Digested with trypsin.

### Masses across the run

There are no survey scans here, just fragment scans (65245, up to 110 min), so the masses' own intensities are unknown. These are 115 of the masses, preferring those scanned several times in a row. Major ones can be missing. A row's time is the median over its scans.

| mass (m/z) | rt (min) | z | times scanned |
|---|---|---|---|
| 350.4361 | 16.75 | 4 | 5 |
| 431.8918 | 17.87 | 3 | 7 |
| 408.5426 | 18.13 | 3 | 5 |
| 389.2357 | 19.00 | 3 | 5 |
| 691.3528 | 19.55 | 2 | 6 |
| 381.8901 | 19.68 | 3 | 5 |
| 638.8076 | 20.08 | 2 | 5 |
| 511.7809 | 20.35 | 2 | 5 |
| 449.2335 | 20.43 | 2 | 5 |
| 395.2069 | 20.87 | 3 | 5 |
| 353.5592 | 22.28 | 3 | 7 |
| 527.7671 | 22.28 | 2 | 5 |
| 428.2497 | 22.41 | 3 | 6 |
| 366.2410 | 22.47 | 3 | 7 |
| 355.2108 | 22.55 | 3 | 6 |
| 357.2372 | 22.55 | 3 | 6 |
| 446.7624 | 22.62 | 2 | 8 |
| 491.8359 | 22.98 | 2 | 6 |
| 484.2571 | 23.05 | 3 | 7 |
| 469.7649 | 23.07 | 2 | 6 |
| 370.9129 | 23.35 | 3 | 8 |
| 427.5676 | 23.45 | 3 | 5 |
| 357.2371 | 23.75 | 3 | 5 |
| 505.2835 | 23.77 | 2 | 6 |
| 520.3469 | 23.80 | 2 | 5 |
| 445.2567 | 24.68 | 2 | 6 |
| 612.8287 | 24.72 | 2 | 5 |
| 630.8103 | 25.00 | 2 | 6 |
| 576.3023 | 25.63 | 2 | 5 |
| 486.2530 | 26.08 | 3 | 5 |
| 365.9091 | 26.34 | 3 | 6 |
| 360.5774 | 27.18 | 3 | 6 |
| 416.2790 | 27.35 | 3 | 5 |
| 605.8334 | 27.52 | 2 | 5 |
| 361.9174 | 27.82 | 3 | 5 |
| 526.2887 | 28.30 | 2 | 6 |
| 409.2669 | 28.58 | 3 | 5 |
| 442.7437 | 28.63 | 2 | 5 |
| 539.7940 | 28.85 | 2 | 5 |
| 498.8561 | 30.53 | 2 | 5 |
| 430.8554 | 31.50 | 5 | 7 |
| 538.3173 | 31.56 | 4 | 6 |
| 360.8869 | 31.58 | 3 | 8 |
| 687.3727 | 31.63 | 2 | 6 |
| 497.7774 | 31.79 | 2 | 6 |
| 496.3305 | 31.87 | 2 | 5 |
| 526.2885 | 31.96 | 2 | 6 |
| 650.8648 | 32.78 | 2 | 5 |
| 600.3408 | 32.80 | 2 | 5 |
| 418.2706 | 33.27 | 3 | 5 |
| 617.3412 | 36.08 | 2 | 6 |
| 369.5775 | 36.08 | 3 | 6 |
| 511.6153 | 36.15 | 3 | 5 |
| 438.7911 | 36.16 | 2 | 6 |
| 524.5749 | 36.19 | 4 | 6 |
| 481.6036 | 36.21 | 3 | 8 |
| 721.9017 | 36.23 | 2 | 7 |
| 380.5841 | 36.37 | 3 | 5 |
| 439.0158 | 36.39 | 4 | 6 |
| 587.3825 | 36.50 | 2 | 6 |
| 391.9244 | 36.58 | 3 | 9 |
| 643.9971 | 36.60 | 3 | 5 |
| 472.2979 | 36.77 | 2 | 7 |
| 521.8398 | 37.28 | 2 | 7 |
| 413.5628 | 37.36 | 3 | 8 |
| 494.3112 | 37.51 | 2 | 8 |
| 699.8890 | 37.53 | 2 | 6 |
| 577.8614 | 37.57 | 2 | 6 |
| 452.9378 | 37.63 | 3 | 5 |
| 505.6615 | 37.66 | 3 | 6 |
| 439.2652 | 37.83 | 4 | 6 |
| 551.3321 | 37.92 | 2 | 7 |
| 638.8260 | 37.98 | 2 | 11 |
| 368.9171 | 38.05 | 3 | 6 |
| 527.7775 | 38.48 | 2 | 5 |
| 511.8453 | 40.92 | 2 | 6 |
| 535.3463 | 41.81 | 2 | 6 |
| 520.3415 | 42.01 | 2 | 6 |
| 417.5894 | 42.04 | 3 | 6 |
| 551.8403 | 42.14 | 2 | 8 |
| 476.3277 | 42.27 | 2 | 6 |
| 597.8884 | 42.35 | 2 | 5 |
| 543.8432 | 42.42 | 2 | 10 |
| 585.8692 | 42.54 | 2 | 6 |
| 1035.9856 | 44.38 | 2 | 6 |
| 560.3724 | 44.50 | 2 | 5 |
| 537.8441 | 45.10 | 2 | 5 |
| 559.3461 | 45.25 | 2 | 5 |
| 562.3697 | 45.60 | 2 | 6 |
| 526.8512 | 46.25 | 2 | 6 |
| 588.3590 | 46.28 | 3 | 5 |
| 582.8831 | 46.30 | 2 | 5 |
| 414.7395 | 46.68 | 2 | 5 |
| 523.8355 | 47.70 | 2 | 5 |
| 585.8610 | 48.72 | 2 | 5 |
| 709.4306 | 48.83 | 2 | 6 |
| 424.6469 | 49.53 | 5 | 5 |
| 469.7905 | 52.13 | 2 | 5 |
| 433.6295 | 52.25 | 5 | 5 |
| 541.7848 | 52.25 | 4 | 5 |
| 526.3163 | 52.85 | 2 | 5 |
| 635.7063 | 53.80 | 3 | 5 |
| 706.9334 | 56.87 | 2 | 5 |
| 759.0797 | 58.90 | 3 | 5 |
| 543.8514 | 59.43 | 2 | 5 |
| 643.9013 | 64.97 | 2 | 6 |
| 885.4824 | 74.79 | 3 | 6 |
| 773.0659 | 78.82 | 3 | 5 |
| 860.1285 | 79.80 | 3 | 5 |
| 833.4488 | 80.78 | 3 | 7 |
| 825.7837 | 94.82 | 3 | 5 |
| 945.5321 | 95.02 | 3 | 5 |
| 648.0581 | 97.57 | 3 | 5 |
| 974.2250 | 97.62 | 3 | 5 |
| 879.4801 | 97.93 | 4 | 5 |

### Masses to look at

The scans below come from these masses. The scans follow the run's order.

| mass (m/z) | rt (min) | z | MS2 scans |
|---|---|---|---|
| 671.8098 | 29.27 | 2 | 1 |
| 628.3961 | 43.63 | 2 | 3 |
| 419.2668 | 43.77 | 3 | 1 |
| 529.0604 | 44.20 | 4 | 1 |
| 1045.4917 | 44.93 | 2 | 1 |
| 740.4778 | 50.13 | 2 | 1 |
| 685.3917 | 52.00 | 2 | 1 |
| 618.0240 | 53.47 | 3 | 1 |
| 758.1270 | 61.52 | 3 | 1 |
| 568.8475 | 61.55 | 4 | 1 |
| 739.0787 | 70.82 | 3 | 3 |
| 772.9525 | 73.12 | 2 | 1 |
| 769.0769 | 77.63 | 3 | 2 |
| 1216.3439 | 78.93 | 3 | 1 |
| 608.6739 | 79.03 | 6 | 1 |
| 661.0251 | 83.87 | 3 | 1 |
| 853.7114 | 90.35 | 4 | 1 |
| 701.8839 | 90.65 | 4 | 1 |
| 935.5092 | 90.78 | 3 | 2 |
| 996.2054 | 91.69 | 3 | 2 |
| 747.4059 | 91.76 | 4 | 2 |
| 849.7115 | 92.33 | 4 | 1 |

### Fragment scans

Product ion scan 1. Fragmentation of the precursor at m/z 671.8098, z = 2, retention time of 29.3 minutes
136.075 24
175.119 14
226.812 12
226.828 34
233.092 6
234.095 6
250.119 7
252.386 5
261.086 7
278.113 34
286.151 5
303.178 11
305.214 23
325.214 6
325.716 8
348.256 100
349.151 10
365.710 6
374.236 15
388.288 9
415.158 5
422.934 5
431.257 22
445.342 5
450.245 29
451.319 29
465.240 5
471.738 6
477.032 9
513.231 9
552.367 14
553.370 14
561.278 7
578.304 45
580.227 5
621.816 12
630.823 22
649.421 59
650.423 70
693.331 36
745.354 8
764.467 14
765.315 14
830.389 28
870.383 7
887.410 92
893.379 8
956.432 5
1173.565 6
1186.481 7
Proposed sequence: [TMTpro]-C[Trioxidation]GHDQFQR (0.90)
Peak assignments: 175.119: y1 | 286.151: y2-NH3 | 303.178: y2 | 305.214: whole tag | 450.245: y3 | 513.231: b2 | 561.278: y4-NH3 | 578.304: y4 | 693.331: y5 | 765.315: b4 | 830.389: y6 | 870.383: y7-NH3 | 887.410: y7 | 893.379: b5

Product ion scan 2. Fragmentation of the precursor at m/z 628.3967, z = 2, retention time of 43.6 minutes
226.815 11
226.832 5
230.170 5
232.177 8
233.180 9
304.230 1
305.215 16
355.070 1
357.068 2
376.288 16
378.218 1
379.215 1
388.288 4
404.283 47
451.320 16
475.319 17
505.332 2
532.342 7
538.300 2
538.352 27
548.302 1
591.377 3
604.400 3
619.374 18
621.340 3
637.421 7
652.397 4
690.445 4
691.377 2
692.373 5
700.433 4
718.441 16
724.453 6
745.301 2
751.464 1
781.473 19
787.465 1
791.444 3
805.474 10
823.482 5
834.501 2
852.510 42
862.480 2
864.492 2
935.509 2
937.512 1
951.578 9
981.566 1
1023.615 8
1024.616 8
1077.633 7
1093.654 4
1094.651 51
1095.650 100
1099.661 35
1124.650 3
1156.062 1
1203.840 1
Proposed sequence: [TMTpro]-VAGSVSK[TMTpro] (0.99)
Peak assignments: 305.215: whole tag | 376.288: a1 | 404.283: b1 | 451.320: y1 | 475.319: b2 | 532.342: b3 | 538.352: y2 | 591.377: a4 | 619.374: b4 | 637.421: y3 | 690.445: a5 | 700.433: b5-H2O | 718.441: b5 | 724.453: y4 | 781.473: y5 | 787.465: b6-H2O | 805.474: b6 | 834.501: y6-H2O | 852.510: y6

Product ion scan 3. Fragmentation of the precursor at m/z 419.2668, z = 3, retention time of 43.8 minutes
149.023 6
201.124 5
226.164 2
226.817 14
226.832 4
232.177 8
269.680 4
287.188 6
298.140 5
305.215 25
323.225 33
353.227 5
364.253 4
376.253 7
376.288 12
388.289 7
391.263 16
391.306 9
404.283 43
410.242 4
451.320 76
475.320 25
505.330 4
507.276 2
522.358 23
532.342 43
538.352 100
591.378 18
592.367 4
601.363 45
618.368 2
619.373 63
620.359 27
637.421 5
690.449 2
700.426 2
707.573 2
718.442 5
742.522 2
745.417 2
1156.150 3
The same neutral mass as scan 2, in a different charge state and at about the same time. Shared peaks include scan 2's b1, b2, b3, b4, b5, y1, y2 and y3.
Proposed sequence: [TMTpro]-VAGSVSK[TMTpro] (0.99)
Peak assignments: 226.164: y1 2+ | 269.680: y2 2+ | 305.215: whole tag | 376.288: a1 | 404.283: b1 | 451.320: y1 | 475.320: b2 | 532.342: b3 | 538.352: y2 | 591.378: a4 | 601.363: b4-H2O | 619.373: b4 | 637.421: y3 | 690.449: a5 | 700.426: b5-H2O | 718.442: b5

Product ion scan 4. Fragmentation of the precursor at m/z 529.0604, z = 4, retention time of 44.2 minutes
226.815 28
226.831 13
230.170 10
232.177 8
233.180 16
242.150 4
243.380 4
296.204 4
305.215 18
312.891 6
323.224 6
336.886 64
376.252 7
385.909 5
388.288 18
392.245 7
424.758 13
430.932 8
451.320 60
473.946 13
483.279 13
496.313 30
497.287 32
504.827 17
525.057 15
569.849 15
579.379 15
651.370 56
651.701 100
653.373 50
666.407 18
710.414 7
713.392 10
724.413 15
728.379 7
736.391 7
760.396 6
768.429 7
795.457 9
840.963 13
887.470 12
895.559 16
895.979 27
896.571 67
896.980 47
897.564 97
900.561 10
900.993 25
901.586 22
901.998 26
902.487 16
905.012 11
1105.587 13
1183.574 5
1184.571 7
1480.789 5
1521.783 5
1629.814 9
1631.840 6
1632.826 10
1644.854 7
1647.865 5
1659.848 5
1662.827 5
Proposed sequence: [TMTpro]-RK[TMTpro]DFYESQK[TMTpro] (0.99)
Peak assignments: 305.215: whole tag | 336.886: b3 3+ | 385.909: b4 3+ | 451.320: y1 | 483.279: b6 3+ | 496.313: b3-NH3 2+ | 504.827: b3 2+ | 569.849: b4-NH3 2+ | 579.379: y2 | 666.407: y3 | 724.413: b6 2+ | 795.457: y4 | 1105.587: y6

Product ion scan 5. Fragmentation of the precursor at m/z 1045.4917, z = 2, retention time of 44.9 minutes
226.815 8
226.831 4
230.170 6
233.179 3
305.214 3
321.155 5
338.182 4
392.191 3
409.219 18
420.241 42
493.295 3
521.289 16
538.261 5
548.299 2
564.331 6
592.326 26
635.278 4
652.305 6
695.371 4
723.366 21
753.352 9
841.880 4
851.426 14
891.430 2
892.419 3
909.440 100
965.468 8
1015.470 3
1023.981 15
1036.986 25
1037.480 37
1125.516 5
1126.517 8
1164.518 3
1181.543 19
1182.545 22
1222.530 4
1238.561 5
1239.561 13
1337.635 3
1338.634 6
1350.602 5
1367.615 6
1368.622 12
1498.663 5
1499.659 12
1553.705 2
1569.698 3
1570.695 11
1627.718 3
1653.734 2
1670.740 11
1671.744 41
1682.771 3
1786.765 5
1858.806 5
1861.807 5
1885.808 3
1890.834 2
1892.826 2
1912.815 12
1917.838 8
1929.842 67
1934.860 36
Proposed sequence: [TMTpro]-DTAMQNTDGVTNEAYR (0.99)
Peak assignments: 305.214: whole tag | 321.155: y2-NH3 | 338.182: y2 | 392.191: y3-NH3 | 409.219: y3 | 420.241: b1 | 493.295: a2 | 521.289: b2 | 538.261: y4 | 564.331: a3 | 592.326: b3 | 635.278: y5-NH3 | 652.305: y5 | 695.371: a4 | 723.366: b4 | 753.352: y6 | 851.426: b5 | 891.430: y8-H2O | 892.419: y8-NH3 | 909.440: y8 | 965.468: b6 | 1036.986: precursor-NH3 2+ | 1037.480: precursor-NH3 2+ isotope | 1125.516: y10 | 1164.518: b8-NH3 | 1181.543: b8 | 1182.545: b8 isotope | 1222.530: y11-NH3 | 1238.561: b9 | 1239.561: y11 | 1337.635: b10 | 1350.602: y12-NH3 | 1367.615: y12 | 1498.663: y13 | 1569.698: y14 | 1670.740: y15

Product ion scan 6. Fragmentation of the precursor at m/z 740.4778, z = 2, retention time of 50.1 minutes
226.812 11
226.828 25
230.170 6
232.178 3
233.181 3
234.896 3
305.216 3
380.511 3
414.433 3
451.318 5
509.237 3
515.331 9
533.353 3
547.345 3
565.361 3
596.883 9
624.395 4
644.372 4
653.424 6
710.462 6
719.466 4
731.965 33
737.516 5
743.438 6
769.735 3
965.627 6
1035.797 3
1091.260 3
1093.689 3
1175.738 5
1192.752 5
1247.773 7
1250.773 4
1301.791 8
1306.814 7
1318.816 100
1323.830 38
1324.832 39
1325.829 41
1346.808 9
Proposed sequence: [TMTpro]-K[TMTpro]VEQVLR (0.99)
Peak assignments: 305.216: whole tag | 515.331: y4 | 547.345: b4 2+ | 596.883: b5 2+ | 644.372: y5 | 653.424: b6 2+ | 731.965: precursor-NH3 2+ | 737.516: b1 | 743.438: y6 | 965.627: b3 | 1093.689: b4 | 1175.738: b5-NH3 | 1192.752: b5

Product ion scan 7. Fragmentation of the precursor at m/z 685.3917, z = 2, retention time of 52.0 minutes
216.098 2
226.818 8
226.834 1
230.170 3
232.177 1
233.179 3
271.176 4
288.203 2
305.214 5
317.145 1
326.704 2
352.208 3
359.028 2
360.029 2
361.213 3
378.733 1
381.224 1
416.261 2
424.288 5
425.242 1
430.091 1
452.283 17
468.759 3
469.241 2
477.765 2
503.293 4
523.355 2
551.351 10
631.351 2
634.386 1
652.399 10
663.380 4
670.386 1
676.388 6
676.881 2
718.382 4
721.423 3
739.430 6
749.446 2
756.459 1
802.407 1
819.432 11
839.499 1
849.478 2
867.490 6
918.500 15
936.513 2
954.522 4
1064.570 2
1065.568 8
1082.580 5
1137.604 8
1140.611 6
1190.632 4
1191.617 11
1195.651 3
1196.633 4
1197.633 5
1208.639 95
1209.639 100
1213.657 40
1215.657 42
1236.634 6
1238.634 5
Proposed sequence: [TMTpro]-FVTSQSQLR (0.99)
Peak assignments: 271.176: y2-NH3 | 288.203: y2 | 305.214: whole tag | 317.145: int. TSQ | 416.261: y3 | 424.288: a1 | 452.283: b1 | 503.293: y4 | 523.355: a2 | 551.351: b2 | 631.351: y5 | 634.386: b3-H2O | 652.399: b3 | 676.388: precursor-H2O 2+ | 676.881: precursor-NH3 2+ | 718.382: y6 | 721.423: b4-H2O | 739.430: b4 | 802.407: y7-NH3 | 819.432: y7 | 839.499: a5 | 849.478: b5-H2O | 867.490: b5 | 918.500: y8 | 936.513: b6-H2O | 954.522: b6 | 1064.570: b7-H2O | 1082.580: b7

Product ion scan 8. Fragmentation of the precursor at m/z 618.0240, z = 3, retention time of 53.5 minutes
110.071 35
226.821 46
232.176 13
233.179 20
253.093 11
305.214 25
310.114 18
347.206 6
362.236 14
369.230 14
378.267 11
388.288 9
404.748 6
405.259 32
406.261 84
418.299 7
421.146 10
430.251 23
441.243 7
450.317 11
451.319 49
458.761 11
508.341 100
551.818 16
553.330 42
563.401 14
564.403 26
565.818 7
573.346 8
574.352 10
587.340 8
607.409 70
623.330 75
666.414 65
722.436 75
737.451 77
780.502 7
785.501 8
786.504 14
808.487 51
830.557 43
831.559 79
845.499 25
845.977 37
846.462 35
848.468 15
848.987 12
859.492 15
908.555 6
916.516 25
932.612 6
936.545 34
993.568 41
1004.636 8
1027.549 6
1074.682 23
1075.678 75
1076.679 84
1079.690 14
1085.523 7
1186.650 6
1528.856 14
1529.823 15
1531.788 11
Proposed sequence: [TMTpro]-TFIAAQGHDVGK[TMTpro] (0.99)
Peak assignments: 110.071: H immonium | 253.093: int. HD | 305.214: whole tag | 310.114: int. GHD | 378.267: a1 | 406.261: b1 | 430.251: y5 2+ | 451.319: y1 | 458.761: y6 2+ | 508.341: y2 | 553.330: b2 | 565.818: b8 2+ | 607.409: y3 | 623.330: b9 2+ | 666.414: b3 | 722.436: y4 | 737.451: b4 | 808.487: b5 | 859.492: y5 | 908.555: a6 | 916.516: y6 | 936.545: b6 | 993.568: b7 | 1027.549: y7-NH3 | 1186.650: y9

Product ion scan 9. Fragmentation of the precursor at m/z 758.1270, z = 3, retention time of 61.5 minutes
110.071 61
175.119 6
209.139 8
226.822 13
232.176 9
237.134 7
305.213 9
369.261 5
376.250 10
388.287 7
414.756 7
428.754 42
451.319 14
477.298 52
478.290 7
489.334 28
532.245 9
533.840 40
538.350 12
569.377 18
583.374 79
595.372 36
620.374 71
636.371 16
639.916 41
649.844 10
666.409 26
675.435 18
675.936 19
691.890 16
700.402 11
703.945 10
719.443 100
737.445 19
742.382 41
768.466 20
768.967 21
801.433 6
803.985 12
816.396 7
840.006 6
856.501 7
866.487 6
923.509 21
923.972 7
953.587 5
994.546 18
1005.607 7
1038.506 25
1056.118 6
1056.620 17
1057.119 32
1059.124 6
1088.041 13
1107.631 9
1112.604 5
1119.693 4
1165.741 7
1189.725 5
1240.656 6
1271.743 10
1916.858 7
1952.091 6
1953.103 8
Proposed sequence: [TMTpro]-K[TMTpro]TDLVIAGEAAGSK[TMTpro] (0.99)
Peak assignments: 305.213: whole tag | 369.261: b1 2+ | 451.319: y1 | 477.298: b3 2+ | 533.840: b4 2+ | 538.350: y2 | 583.374: b5 2+ | 595.372: y3 | 639.916: b6 2+ | 666.409: y4 | 675.435: b7 2+ | 675.936: b7 2+ isotope | 703.945: b8 2+ | 737.445: y5 | 768.466: b9 2+ | 768.967: b9 2+ isotope | 803.985: b10 2+ | 866.487: y6 | 923.509: y7 | 953.587: b3 | 994.546: y8 | 1107.631: y9 | 1165.741: b5
Looks chimeric with: [TMTpro]-ALMVHVGGDNMSDQPK[TMTpro]PLGGGGER, 4+, precursor 758.40. Ions: 175.119: y1 | 489.334: b2 | 532.245: y6 | 620.374: b3 | 719.443: b4 | 742.382: y8 | 856.501: b5 | 1271.743: y10

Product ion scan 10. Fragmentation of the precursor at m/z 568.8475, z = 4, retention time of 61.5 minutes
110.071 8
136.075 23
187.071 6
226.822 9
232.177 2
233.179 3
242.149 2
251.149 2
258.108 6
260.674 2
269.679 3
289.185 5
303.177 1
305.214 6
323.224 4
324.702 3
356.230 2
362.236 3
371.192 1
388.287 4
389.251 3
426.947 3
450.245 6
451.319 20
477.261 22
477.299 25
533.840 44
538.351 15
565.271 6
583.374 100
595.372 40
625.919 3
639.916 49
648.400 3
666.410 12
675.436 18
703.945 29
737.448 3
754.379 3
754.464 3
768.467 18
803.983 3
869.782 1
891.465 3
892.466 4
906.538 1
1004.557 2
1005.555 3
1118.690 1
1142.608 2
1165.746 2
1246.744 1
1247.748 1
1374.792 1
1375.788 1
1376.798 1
The same neutral mass as scan 9, at another charge and at about the same time. Recurring here: scan 9's b8 2+, b9 2+, b10 2+, y1, y2, y3, y4 and y5.
Proposed sequence: [TMTpro]-K[TMTpro]TDLVIAGEAAGSK[TMTpro] (0.99)
Peak assignments: 187.071: int. GE | 242.149: int. IAG | 258.108: int. AGE | 260.674: y2-H2O 2+ | 269.679: y2 2+ | 289.185: y3-H2O 2+ | 305.214: whole tag | 324.702: y4-H2O 2+ | 371.192: int. IAGE | 451.319: y1 | 477.299: b3 2+ | 533.840: b4 2+ | 538.351: y2 | 583.374: b5 2+ | 595.372: y3 | 639.916: b6 2+ | 648.400: y4-H2O | 666.410: y4 | 675.436: b7 2+ | 703.945: b8 2+ | 737.448: y5 | 768.467: b9 2+ | 803.983: b10 2+ | 1165.746: b5

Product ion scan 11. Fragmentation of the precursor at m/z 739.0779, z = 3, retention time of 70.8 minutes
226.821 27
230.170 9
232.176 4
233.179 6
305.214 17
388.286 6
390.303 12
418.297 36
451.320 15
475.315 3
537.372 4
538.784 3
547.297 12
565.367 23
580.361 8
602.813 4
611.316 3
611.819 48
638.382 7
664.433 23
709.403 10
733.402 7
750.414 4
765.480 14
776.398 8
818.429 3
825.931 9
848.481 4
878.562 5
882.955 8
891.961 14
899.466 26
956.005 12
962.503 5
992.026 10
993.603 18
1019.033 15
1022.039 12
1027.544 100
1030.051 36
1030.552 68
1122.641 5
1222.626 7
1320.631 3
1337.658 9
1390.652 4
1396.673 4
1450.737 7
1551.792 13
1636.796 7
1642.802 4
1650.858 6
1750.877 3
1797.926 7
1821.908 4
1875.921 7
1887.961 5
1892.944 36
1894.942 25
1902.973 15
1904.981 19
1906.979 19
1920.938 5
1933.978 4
Proposed sequence: [TMTpro]-LFVTLDENNREEK[TMTpro] (0.99)
Peak assignments: 305.214: whole tag | 390.303: a1 | 418.297: b1 | 451.320: y1 | 537.372: a2 | 538.784: y6-NH3 2+ | 547.297: y6 2+ | 565.367: b2 | 580.361: y2 | 602.813: y7-H2O 2+ | 611.819: y7 2+ | 664.433: b3 | 709.403: y3 | 733.402: precursor-NH3 3+ | 765.480: b4 | 776.398: y10 2+ | 818.429: b11 2+ | 825.931: y11 2+ | 848.481: y4-NH3 | 878.562: b5 | 882.955: b12 2+ | 899.466: y12 2+ | 1122.641: b7 | 1222.626: y7 | 1320.631: y8-NH3 | 1337.658: y8 | 1450.737: y9 | 1551.792: y10 | 1650.858: y11 | 1797.926: y12

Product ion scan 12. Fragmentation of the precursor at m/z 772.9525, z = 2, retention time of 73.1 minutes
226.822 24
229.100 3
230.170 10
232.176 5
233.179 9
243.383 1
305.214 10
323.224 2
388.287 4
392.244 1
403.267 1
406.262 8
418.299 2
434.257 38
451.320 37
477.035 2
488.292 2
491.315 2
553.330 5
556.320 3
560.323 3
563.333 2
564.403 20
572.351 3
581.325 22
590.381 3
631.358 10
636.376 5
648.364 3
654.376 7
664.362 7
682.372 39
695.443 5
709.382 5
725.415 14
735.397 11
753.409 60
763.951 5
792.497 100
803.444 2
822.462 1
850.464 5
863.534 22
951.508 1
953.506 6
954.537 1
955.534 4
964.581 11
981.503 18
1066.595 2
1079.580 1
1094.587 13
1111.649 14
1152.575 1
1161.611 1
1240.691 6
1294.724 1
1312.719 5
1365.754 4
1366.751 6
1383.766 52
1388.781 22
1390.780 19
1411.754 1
Proposed sequence: [TMTpro]-EFTAPMLK[TMTpro] (0.99)
Peak assignments: 229.100: int. PM | 305.214: whole tag | 406.262: a1 | 434.257: b1 | 451.320: y1 | 553.330: a2 | 564.403: y2 | 581.325: b2 | 654.376: a3 | 664.362: b3-H2O | 682.372: b3 | 695.443: y3 | 725.415: a4 | 735.397: b4-H2O | 753.409: b4 | 763.951: precursor-H2O 2+ | 792.497: y4 | 822.462: a5 | 850.464: b5 | 863.534: y5 | 953.506: a6 | 964.581: y6 | 981.503: b6 | 1066.595: a7 | 1094.587: b7 | 1111.649: y7

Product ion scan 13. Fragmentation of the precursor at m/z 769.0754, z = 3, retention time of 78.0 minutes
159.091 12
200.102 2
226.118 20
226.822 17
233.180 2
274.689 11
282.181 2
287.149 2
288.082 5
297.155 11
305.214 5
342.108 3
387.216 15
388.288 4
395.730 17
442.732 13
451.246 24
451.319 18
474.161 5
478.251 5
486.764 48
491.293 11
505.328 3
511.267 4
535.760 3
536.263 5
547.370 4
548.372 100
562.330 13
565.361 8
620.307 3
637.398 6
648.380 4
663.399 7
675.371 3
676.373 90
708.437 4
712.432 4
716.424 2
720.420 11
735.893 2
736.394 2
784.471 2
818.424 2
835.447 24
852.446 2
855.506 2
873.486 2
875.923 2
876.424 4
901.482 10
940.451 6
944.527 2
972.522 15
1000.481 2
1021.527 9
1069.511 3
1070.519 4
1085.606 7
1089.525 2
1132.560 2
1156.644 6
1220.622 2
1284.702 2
Proposed sequence: [TMTpro]-WANPQALAQWN[Deamidated]GDPK[TMTpro] (0.99)
Peak assignments: 159.091: W immonium | 200.102: int. QA | 226.118: int. PQ | 274.689: y2 2+ | 288.082: int. N[Deamidated]GD | 297.155: int. PQA | 305.214: whole tag | 451.319: y1 | 474.161: int. WN[Deamidated]GD | 491.293: b1 | 511.267: y6 2+ | 548.372: y2 | 562.330: b2 | 648.380: a3 | 663.399: y3 | 676.373: b3 | 720.420: y4 | 818.424: y5-NH3 | 835.447: y5 | 873.486: a5 | 901.482: b5 | 944.527: a6 | 972.522: b6 | 1021.527: y6 | 1085.606: b7 | 1132.560: y7-NH3 | 1156.644: b8 | 1220.622: y8 | 1284.702: b9

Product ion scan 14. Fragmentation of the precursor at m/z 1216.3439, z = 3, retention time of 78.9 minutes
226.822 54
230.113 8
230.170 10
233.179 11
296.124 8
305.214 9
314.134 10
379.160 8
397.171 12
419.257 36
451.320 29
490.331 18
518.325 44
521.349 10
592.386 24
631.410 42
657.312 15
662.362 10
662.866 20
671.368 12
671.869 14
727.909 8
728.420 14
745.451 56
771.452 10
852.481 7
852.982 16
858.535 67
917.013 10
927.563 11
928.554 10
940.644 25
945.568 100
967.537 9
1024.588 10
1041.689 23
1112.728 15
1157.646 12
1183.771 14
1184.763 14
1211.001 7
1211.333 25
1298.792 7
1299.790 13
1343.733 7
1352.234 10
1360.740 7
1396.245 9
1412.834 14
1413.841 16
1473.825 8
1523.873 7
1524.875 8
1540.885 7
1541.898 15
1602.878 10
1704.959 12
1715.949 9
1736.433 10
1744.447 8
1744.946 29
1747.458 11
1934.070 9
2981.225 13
Proposed sequence: [TMTpro]-NVLNLSPDTTIEITQYQNDAATGK[TMTpro]K[TMTpro] (0.99)
Peak assignments: 230.113: int. TQ | 296.124: int. PDT-H2O | 305.214: whole tag | 314.134: int. PDT | 419.257: b1 | 451.320: y1 | 490.331: a2 | 518.325: b2 | 521.349: y4 2+ | 592.386: y6 2+ | 631.410: b3 | 657.312: int. PDTTIE | 728.420: b4-NH3 | 745.451: b4 | 852.481: y10 2+ | 858.535: b5 | 927.563: b6-H2O | 940.644: y3 | 945.568: b6 | 1041.689: y4 | 1112.728: y5 | 1157.646: b8 | 1183.771: y6 | 1298.792: y7 | 1412.834: y8 | 1413.841: y8 isotope | 1523.873: y9-NH3 | 1524.875: y9-NH3 isotope | 1540.885: y9

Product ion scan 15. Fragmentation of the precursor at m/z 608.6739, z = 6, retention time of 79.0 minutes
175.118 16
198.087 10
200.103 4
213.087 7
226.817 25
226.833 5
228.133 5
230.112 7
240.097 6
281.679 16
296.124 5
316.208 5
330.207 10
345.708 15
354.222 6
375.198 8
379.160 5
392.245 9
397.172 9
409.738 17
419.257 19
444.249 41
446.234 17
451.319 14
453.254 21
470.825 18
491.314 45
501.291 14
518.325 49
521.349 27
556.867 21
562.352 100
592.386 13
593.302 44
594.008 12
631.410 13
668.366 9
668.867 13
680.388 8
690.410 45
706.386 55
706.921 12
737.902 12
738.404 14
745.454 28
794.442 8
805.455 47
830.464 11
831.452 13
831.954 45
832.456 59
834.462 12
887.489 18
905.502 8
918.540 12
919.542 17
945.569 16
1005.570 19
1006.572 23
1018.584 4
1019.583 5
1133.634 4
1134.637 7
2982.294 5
The same neutral mass as scan 14, in a different charge state and at about the same time. Recurring here: that scan's b1, b2, b3, b4, b6, y1, y4 2+ and y6 2+.
Proposed sequence: [TMTpro]-NVLNLSPDTTIEITQYQNDAATGK[TMTpro]K[TMTpro] (0.90)
Peak assignments: 230.112: int. ATG | 419.257: b1 | 451.319: y1 | 470.825: y3 2+ | 518.325: b2 | 521.349: y4 2+ | 556.867: y5 2+ | 592.386: y6 2+ | 631.410: b3 | 706.921: y8 2+ | 745.454: b4 | 945.569: b6

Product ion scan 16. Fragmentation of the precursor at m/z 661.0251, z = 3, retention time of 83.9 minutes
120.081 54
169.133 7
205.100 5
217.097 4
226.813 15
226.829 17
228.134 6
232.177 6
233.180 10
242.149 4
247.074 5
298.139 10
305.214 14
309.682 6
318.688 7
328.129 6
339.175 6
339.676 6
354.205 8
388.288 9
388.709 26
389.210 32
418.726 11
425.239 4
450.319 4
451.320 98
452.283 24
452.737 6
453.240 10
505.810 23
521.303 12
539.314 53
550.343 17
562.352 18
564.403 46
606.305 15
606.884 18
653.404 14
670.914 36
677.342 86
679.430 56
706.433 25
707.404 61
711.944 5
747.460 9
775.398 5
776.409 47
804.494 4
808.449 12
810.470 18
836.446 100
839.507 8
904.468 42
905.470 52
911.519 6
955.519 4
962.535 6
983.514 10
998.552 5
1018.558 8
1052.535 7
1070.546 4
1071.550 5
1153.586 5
Proposed sequence: [TMTpro]-FSPAEFSTMDLK[TMTpro] (0.99)
Peak assignments: 120.081: F immonium | 247.074: int. MD | 298.139: int. PAE | 305.214: whole tag | 451.320: y1 | 452.283: b1 | 521.303: b2-H2O | 539.314: b2 | 564.403: y2 | 679.430: y3 | 707.404: b4 | 808.449: a5 | 810.470: y4 | 836.446: b5 | 911.519: y5 | 955.519: a6 | 983.514: b6 | 998.552: y6 | 1052.535: b7-H2O | 1070.546: b7 | 1153.586: b8-H2O

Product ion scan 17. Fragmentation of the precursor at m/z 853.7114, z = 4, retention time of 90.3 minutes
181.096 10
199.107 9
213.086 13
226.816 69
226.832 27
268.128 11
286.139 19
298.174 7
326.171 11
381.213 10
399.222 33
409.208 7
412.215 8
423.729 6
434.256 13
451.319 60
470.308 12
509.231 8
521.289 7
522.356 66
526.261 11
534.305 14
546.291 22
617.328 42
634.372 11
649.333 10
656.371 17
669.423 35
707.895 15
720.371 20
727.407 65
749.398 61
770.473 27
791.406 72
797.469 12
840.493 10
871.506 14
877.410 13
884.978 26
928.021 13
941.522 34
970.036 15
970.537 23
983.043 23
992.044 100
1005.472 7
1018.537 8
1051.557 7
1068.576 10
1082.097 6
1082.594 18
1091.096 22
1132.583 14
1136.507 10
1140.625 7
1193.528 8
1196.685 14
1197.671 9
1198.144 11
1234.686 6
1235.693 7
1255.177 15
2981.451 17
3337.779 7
Proposed sequence: [TMTpro]-ESIDPIEAVRPAWLTPTVNNIAADLM[Oxidation]VR (0.99)
Peak assignments: 298.174: int. PTV | 326.171: int. IDP | 399.222: int. TPTV | 412.215: int. PTVN | 434.256: b1 | 470.308: y4-CH4SO | 521.289: b2 | 526.261: int. PTVNN | 534.305: y4 | 634.372: b3 | 649.333: y5 | 656.371: y6-CH4SO | 707.895: b10 2+ | 720.371: y6 | 727.407: y7-CH4SO | 749.398: b4 | 791.406: y7 | 840.493: y8-CH4SO | 884.978: b13 2+ | 941.522: b14 2+ | 983.043: b15-H2O 2+ | 992.044: b15 2+ | 1018.537: y9 | 1068.576: y19-H2O 2+ | 1082.097: b17-H2O 2+ | 1091.096: b17 2+ | 1132.583: y10 | 1140.625: b18 2+

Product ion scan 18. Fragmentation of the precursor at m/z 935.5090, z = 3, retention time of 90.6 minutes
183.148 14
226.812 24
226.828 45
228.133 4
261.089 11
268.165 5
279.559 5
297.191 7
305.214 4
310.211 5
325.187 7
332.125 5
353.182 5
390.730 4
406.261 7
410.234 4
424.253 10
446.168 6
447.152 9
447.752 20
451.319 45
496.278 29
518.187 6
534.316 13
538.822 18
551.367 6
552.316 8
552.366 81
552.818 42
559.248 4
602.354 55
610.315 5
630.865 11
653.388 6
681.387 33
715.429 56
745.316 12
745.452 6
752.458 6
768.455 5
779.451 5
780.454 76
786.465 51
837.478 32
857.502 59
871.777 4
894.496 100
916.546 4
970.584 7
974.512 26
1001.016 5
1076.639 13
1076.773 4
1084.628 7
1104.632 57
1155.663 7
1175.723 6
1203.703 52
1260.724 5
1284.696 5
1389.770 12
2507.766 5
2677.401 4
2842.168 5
Proposed sequence: [TMTpro]-TQFVGGPIVGEMEANLAAYTK[TMTpro] (0.99)
Peak assignments: 228.133: int. NL | 261.089: int. EM | 268.165: int. GPI | 305.214: whole tag | 310.211: int. PIV | 325.187: int. GGPI | 332.125: int. MEA | 406.261: b1 | 446.168: int. MEAN | 447.152: int. GEME | 451.319: y1 | 496.278: int. PIVGE | 534.316: b2 | 552.366: y2 | 653.388: a3 | 681.387: b3 | 715.429: y3 | 752.458: a4 | 768.455: y4-H2O | 780.454: b4 | 786.465: y4 | 837.478: b5 | 857.502: y5 | 894.496: b6 | 970.584: y6 | 1076.639: a8 | 1084.628: y7 | 1104.632: b8 | 1155.663: y8 | 1203.703: b9 | 1260.724: b10 | 1389.770: b11

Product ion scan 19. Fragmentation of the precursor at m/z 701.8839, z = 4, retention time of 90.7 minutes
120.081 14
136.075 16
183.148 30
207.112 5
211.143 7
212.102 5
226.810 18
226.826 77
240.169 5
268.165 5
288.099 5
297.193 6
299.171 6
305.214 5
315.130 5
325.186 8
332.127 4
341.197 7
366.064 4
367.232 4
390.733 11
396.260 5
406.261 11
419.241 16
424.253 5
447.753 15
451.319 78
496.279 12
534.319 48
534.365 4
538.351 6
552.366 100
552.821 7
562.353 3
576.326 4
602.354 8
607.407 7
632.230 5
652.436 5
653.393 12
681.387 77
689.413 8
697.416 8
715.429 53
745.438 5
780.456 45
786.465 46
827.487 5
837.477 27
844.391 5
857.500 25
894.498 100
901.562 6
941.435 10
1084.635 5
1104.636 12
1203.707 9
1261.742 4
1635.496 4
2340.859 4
Same neutral mass as scan 18, at another charge and at about the same time. The peaks in common include that scan's b8, b9, y1, y2, y3, y4, y5 and y7.
Proposed sequence: [TMTpro]-TQFVGGPIVGEMEANLAAYTK[TMTpro] (0.99)
Peak assignments: 120.081: F immonium | 136.075: Y immonium | 183.148: int. PI-CO | 211.143: int. PI | 212.102: int. GGP | 268.165: int. GPI | 299.171: int. ANL | 305.214: whole tag | 315.130: int. EAN | 325.186: int. GGPI | 332.127: int. MEA | 367.232: int. GPIV | 406.261: b1 | 451.319: y1 | 496.279: int. PIVGE | 534.319: b2 | 552.366: y2 | 653.393: a3 | 681.387: b3 | 697.416: y3-H2O | 715.429: y3 | 780.456: b4 | 786.465: y4 | 837.477: b5 | 857.500: y5 | 894.498: b6 | 1084.635: y7 | 1104.636: b8 | 1203.707: b9

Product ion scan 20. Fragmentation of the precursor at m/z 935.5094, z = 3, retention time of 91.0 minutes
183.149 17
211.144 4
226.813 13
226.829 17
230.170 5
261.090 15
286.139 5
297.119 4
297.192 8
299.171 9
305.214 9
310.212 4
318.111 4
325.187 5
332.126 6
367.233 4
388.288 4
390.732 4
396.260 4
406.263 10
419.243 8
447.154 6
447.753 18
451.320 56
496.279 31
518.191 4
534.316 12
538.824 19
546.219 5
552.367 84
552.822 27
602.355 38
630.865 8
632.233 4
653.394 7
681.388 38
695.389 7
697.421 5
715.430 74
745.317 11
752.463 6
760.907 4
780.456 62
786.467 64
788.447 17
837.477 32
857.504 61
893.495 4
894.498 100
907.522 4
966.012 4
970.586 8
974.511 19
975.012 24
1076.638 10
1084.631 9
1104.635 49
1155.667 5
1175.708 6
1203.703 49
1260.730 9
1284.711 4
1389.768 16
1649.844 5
Same neutral mass as scan 19, in a different charge state and at about the same time. Recurring here: that scan's b8, b9, y1, y2, y3, y4, y5 and y7.
Proposed sequence: [TMTpro]-TQFVGGPIVGEMEANLAAYTK[TMTpro] (0.99)
Peak assignments: 183.149: int. PI-CO | 211.144: int. PI | 261.090: int. EM | 286.139: int. VGE | 299.171: int. ANL | 305.214: whole tag | 310.212: int. PIV | 318.111: int. GEM | 325.187: int. GGPI | 332.126: int. MEA | 367.233: int. GPIV | 406.263: b1 | 447.154: int. GEME | 451.320: y1 | 496.279: int. PIVGE | 534.316: b2 | 552.367: y2 | 653.394: a3 | 681.388: b3 | 697.421: y3-H2O | 715.430: y3 | 752.463: a4 | 780.456: b4 | 786.467: y4 | 837.477: b5 | 857.504: y5 | 894.498: b6 | 970.586: y6 | 1076.638: a8 | 1084.631: y7 | 1104.635: b8 | 1155.667: y8 | 1175.708: a9 | 1203.703: b9 | 1260.730: b10 | 1284.711: y9 | 1389.768: b11 | 1649.844: b13

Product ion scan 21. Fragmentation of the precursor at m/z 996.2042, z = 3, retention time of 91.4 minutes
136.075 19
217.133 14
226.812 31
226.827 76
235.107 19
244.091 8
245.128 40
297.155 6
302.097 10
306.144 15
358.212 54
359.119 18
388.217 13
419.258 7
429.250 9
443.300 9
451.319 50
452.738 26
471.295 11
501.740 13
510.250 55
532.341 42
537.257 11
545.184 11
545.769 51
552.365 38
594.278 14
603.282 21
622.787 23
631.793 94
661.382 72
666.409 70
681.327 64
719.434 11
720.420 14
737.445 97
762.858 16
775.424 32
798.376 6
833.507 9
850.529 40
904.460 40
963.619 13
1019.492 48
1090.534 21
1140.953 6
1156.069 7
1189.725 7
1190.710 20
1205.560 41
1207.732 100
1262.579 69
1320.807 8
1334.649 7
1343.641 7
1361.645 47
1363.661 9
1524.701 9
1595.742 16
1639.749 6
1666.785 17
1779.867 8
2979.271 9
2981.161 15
Proposed sequence: [TMTpro]-GGLENEDADGVYAALPFLIANTK[TMTpro] (0.99)
Peak assignments: 136.075: Y immonium | 217.133: int. PF-CO | 235.107: int. YA | 244.091: int. EN | 245.128: int. PF | 302.097: int. DAD | 306.144: int. YAA | 358.212: int. LPF | 359.119: int. NED | 419.258: b2 | 429.250: int. ALPF | 451.319: y1 | 471.295: int. LPFL | 532.341: b3 | 552.365: y2 | 661.382: b4 | 666.409: y3 | 719.434: y4-H2O | 720.420: y4-NH3 | 737.445: y4 | 775.424: b5 | 833.507: y5-NH3 | 850.529: y5 | 904.460: b6 | 963.619: y6 | 1019.492: b7 | 1090.534: b8 | 1189.725: y8-H2O | 1190.710: y8-NH3 | 1205.560: b9 | 1207.732: y8 | 1262.579: b10 | 1320.807: y9 | 1343.641: b11-H2O | 1361.645: b11 | 1524.701: b12 | 1595.742: b13 | 1666.785: b14 | 1779.867: b15

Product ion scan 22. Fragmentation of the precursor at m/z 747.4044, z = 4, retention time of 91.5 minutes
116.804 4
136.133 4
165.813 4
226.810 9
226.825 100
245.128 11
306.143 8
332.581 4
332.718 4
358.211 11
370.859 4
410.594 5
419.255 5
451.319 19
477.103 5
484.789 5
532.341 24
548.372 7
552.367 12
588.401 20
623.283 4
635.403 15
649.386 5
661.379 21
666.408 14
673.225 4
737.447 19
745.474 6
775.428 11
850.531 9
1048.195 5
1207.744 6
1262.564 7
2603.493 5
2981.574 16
Same neutral mass as scan 21, at another charge and at about the same time. Recurring here: scan 21's b4, b5, y1, y2, y3, y4, y5 and y8.
Proposed sequence: [TMTpro]-GGLENEDADGVYAALPFLIANTK[TMTpro] (0.99)
Peak assignments: 306.143: int. YAA | 358.211: int. LPF | 419.255: b2 | 451.319: y1 | 532.341: b3 | 552.367: y2 | 649.386: y3-NH3 | 661.379: b4 | 666.408: y3 | 737.447: y4 | 775.428: b5 | 850.531: y5 | 1207.744: y8

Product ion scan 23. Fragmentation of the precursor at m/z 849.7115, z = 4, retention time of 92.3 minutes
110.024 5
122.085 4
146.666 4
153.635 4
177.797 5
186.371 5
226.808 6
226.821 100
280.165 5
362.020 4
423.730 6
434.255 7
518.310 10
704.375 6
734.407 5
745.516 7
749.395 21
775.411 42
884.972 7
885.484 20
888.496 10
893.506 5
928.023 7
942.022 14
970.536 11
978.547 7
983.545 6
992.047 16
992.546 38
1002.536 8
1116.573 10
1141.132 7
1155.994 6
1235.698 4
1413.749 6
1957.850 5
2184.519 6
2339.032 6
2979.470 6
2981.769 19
Relative to scan 17, the neutral mass is about 16.00 Da lighter. Recurring here: that scan's b1, b4, b13 2+ and b15 2+. Shifted by that mass: that scan's y4 to 518.310, y6 to 704.375, y7 to 775.411, y9 to 1002.536, y10 to 1116.573.
Proposed sequence: [TMTpro]-ESIDPIEAVRPAWLTPTVNNIAADLMVR (0.90)
Peak assignments: 434.255: b1 | 518.310: y4 | 704.375: y6 | 749.395: b4 | 775.411: y7 | 884.972: b13 2+ | 888.496: y8 | 992.047: b15 2+ | 992.546: b15 2+ isotope | 1002.536: y9 | 1116.573: y10 | 1413.749: y13

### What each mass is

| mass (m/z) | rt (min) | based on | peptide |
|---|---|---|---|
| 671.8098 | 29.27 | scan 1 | [TMTpro]-C[Trioxidation]GHDQFQR |
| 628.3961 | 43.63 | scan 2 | [TMTpro]-VAGSVSK[TMTpro] |
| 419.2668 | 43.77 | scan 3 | [TMTpro]-VAGSVSK[TMTpro] |
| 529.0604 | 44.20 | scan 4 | [TMTpro]-RK[TMTpro]DFYESQK[TMTpro] |
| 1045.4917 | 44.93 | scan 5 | [TMTpro]-DTAMQNTDGVTNEAYR |
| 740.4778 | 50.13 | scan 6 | [TMTpro]-K[TMTpro]VEQVLR |
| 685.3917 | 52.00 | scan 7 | [TMTpro]-FVTSQSQLR |
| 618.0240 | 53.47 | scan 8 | [TMTpro]-TFIAAQGHDVGK[TMTpro] |
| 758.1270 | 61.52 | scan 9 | [TMTpro]-K[TMTpro]TDLVIAGEAAGSK[TMTpro] |
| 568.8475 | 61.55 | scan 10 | [TMTpro]-K[TMTpro]TDLVIAGEAAGSK[TMTpro] |
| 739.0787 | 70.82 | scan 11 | [TMTpro]-LFVTLDENNREEK[TMTpro] |
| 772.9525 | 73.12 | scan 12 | [TMTpro]-EFTAPMLK[TMTpro] |
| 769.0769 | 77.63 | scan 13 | [TMTpro]-WANPQALAQWN[Deamidated]GDPK[TMTpro] |
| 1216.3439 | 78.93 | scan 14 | [TMTpro]-NVLNLSPDTTIEITQYQNDAATGK[TMTpro]K[TMTpro] |
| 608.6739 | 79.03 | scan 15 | [TMTpro]-NVLNLSPDTTIEITQYQNDAATGK[TMTpro]K[TMTpro] |
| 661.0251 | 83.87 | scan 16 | [TMTpro]-FSPAEFSTMDLK[TMTpro] |
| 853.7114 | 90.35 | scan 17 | [TMTpro]-ESIDPIEAVRPAWLTPTVNNIAADLM[Oxidation]VR |
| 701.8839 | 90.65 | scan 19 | [TMTpro]-TQFVGGPIVGEMEANLAAYTK[TMTpro] |
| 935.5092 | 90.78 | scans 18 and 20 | [TMTpro]-TQFVGGPIVGEMEANLAAYTK[TMTpro] |
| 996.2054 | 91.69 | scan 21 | [TMTpro]-GGLENEDADGVYAALPFLIANTK[TMTpro] |
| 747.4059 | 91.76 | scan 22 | [TMTpro]-GGLENEDADGVYAALPFLIANTK[TMTpro] |
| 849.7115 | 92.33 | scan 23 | [TMTpro]-ESIDPIEAVRPAWLTPTVNNIAADLMVR |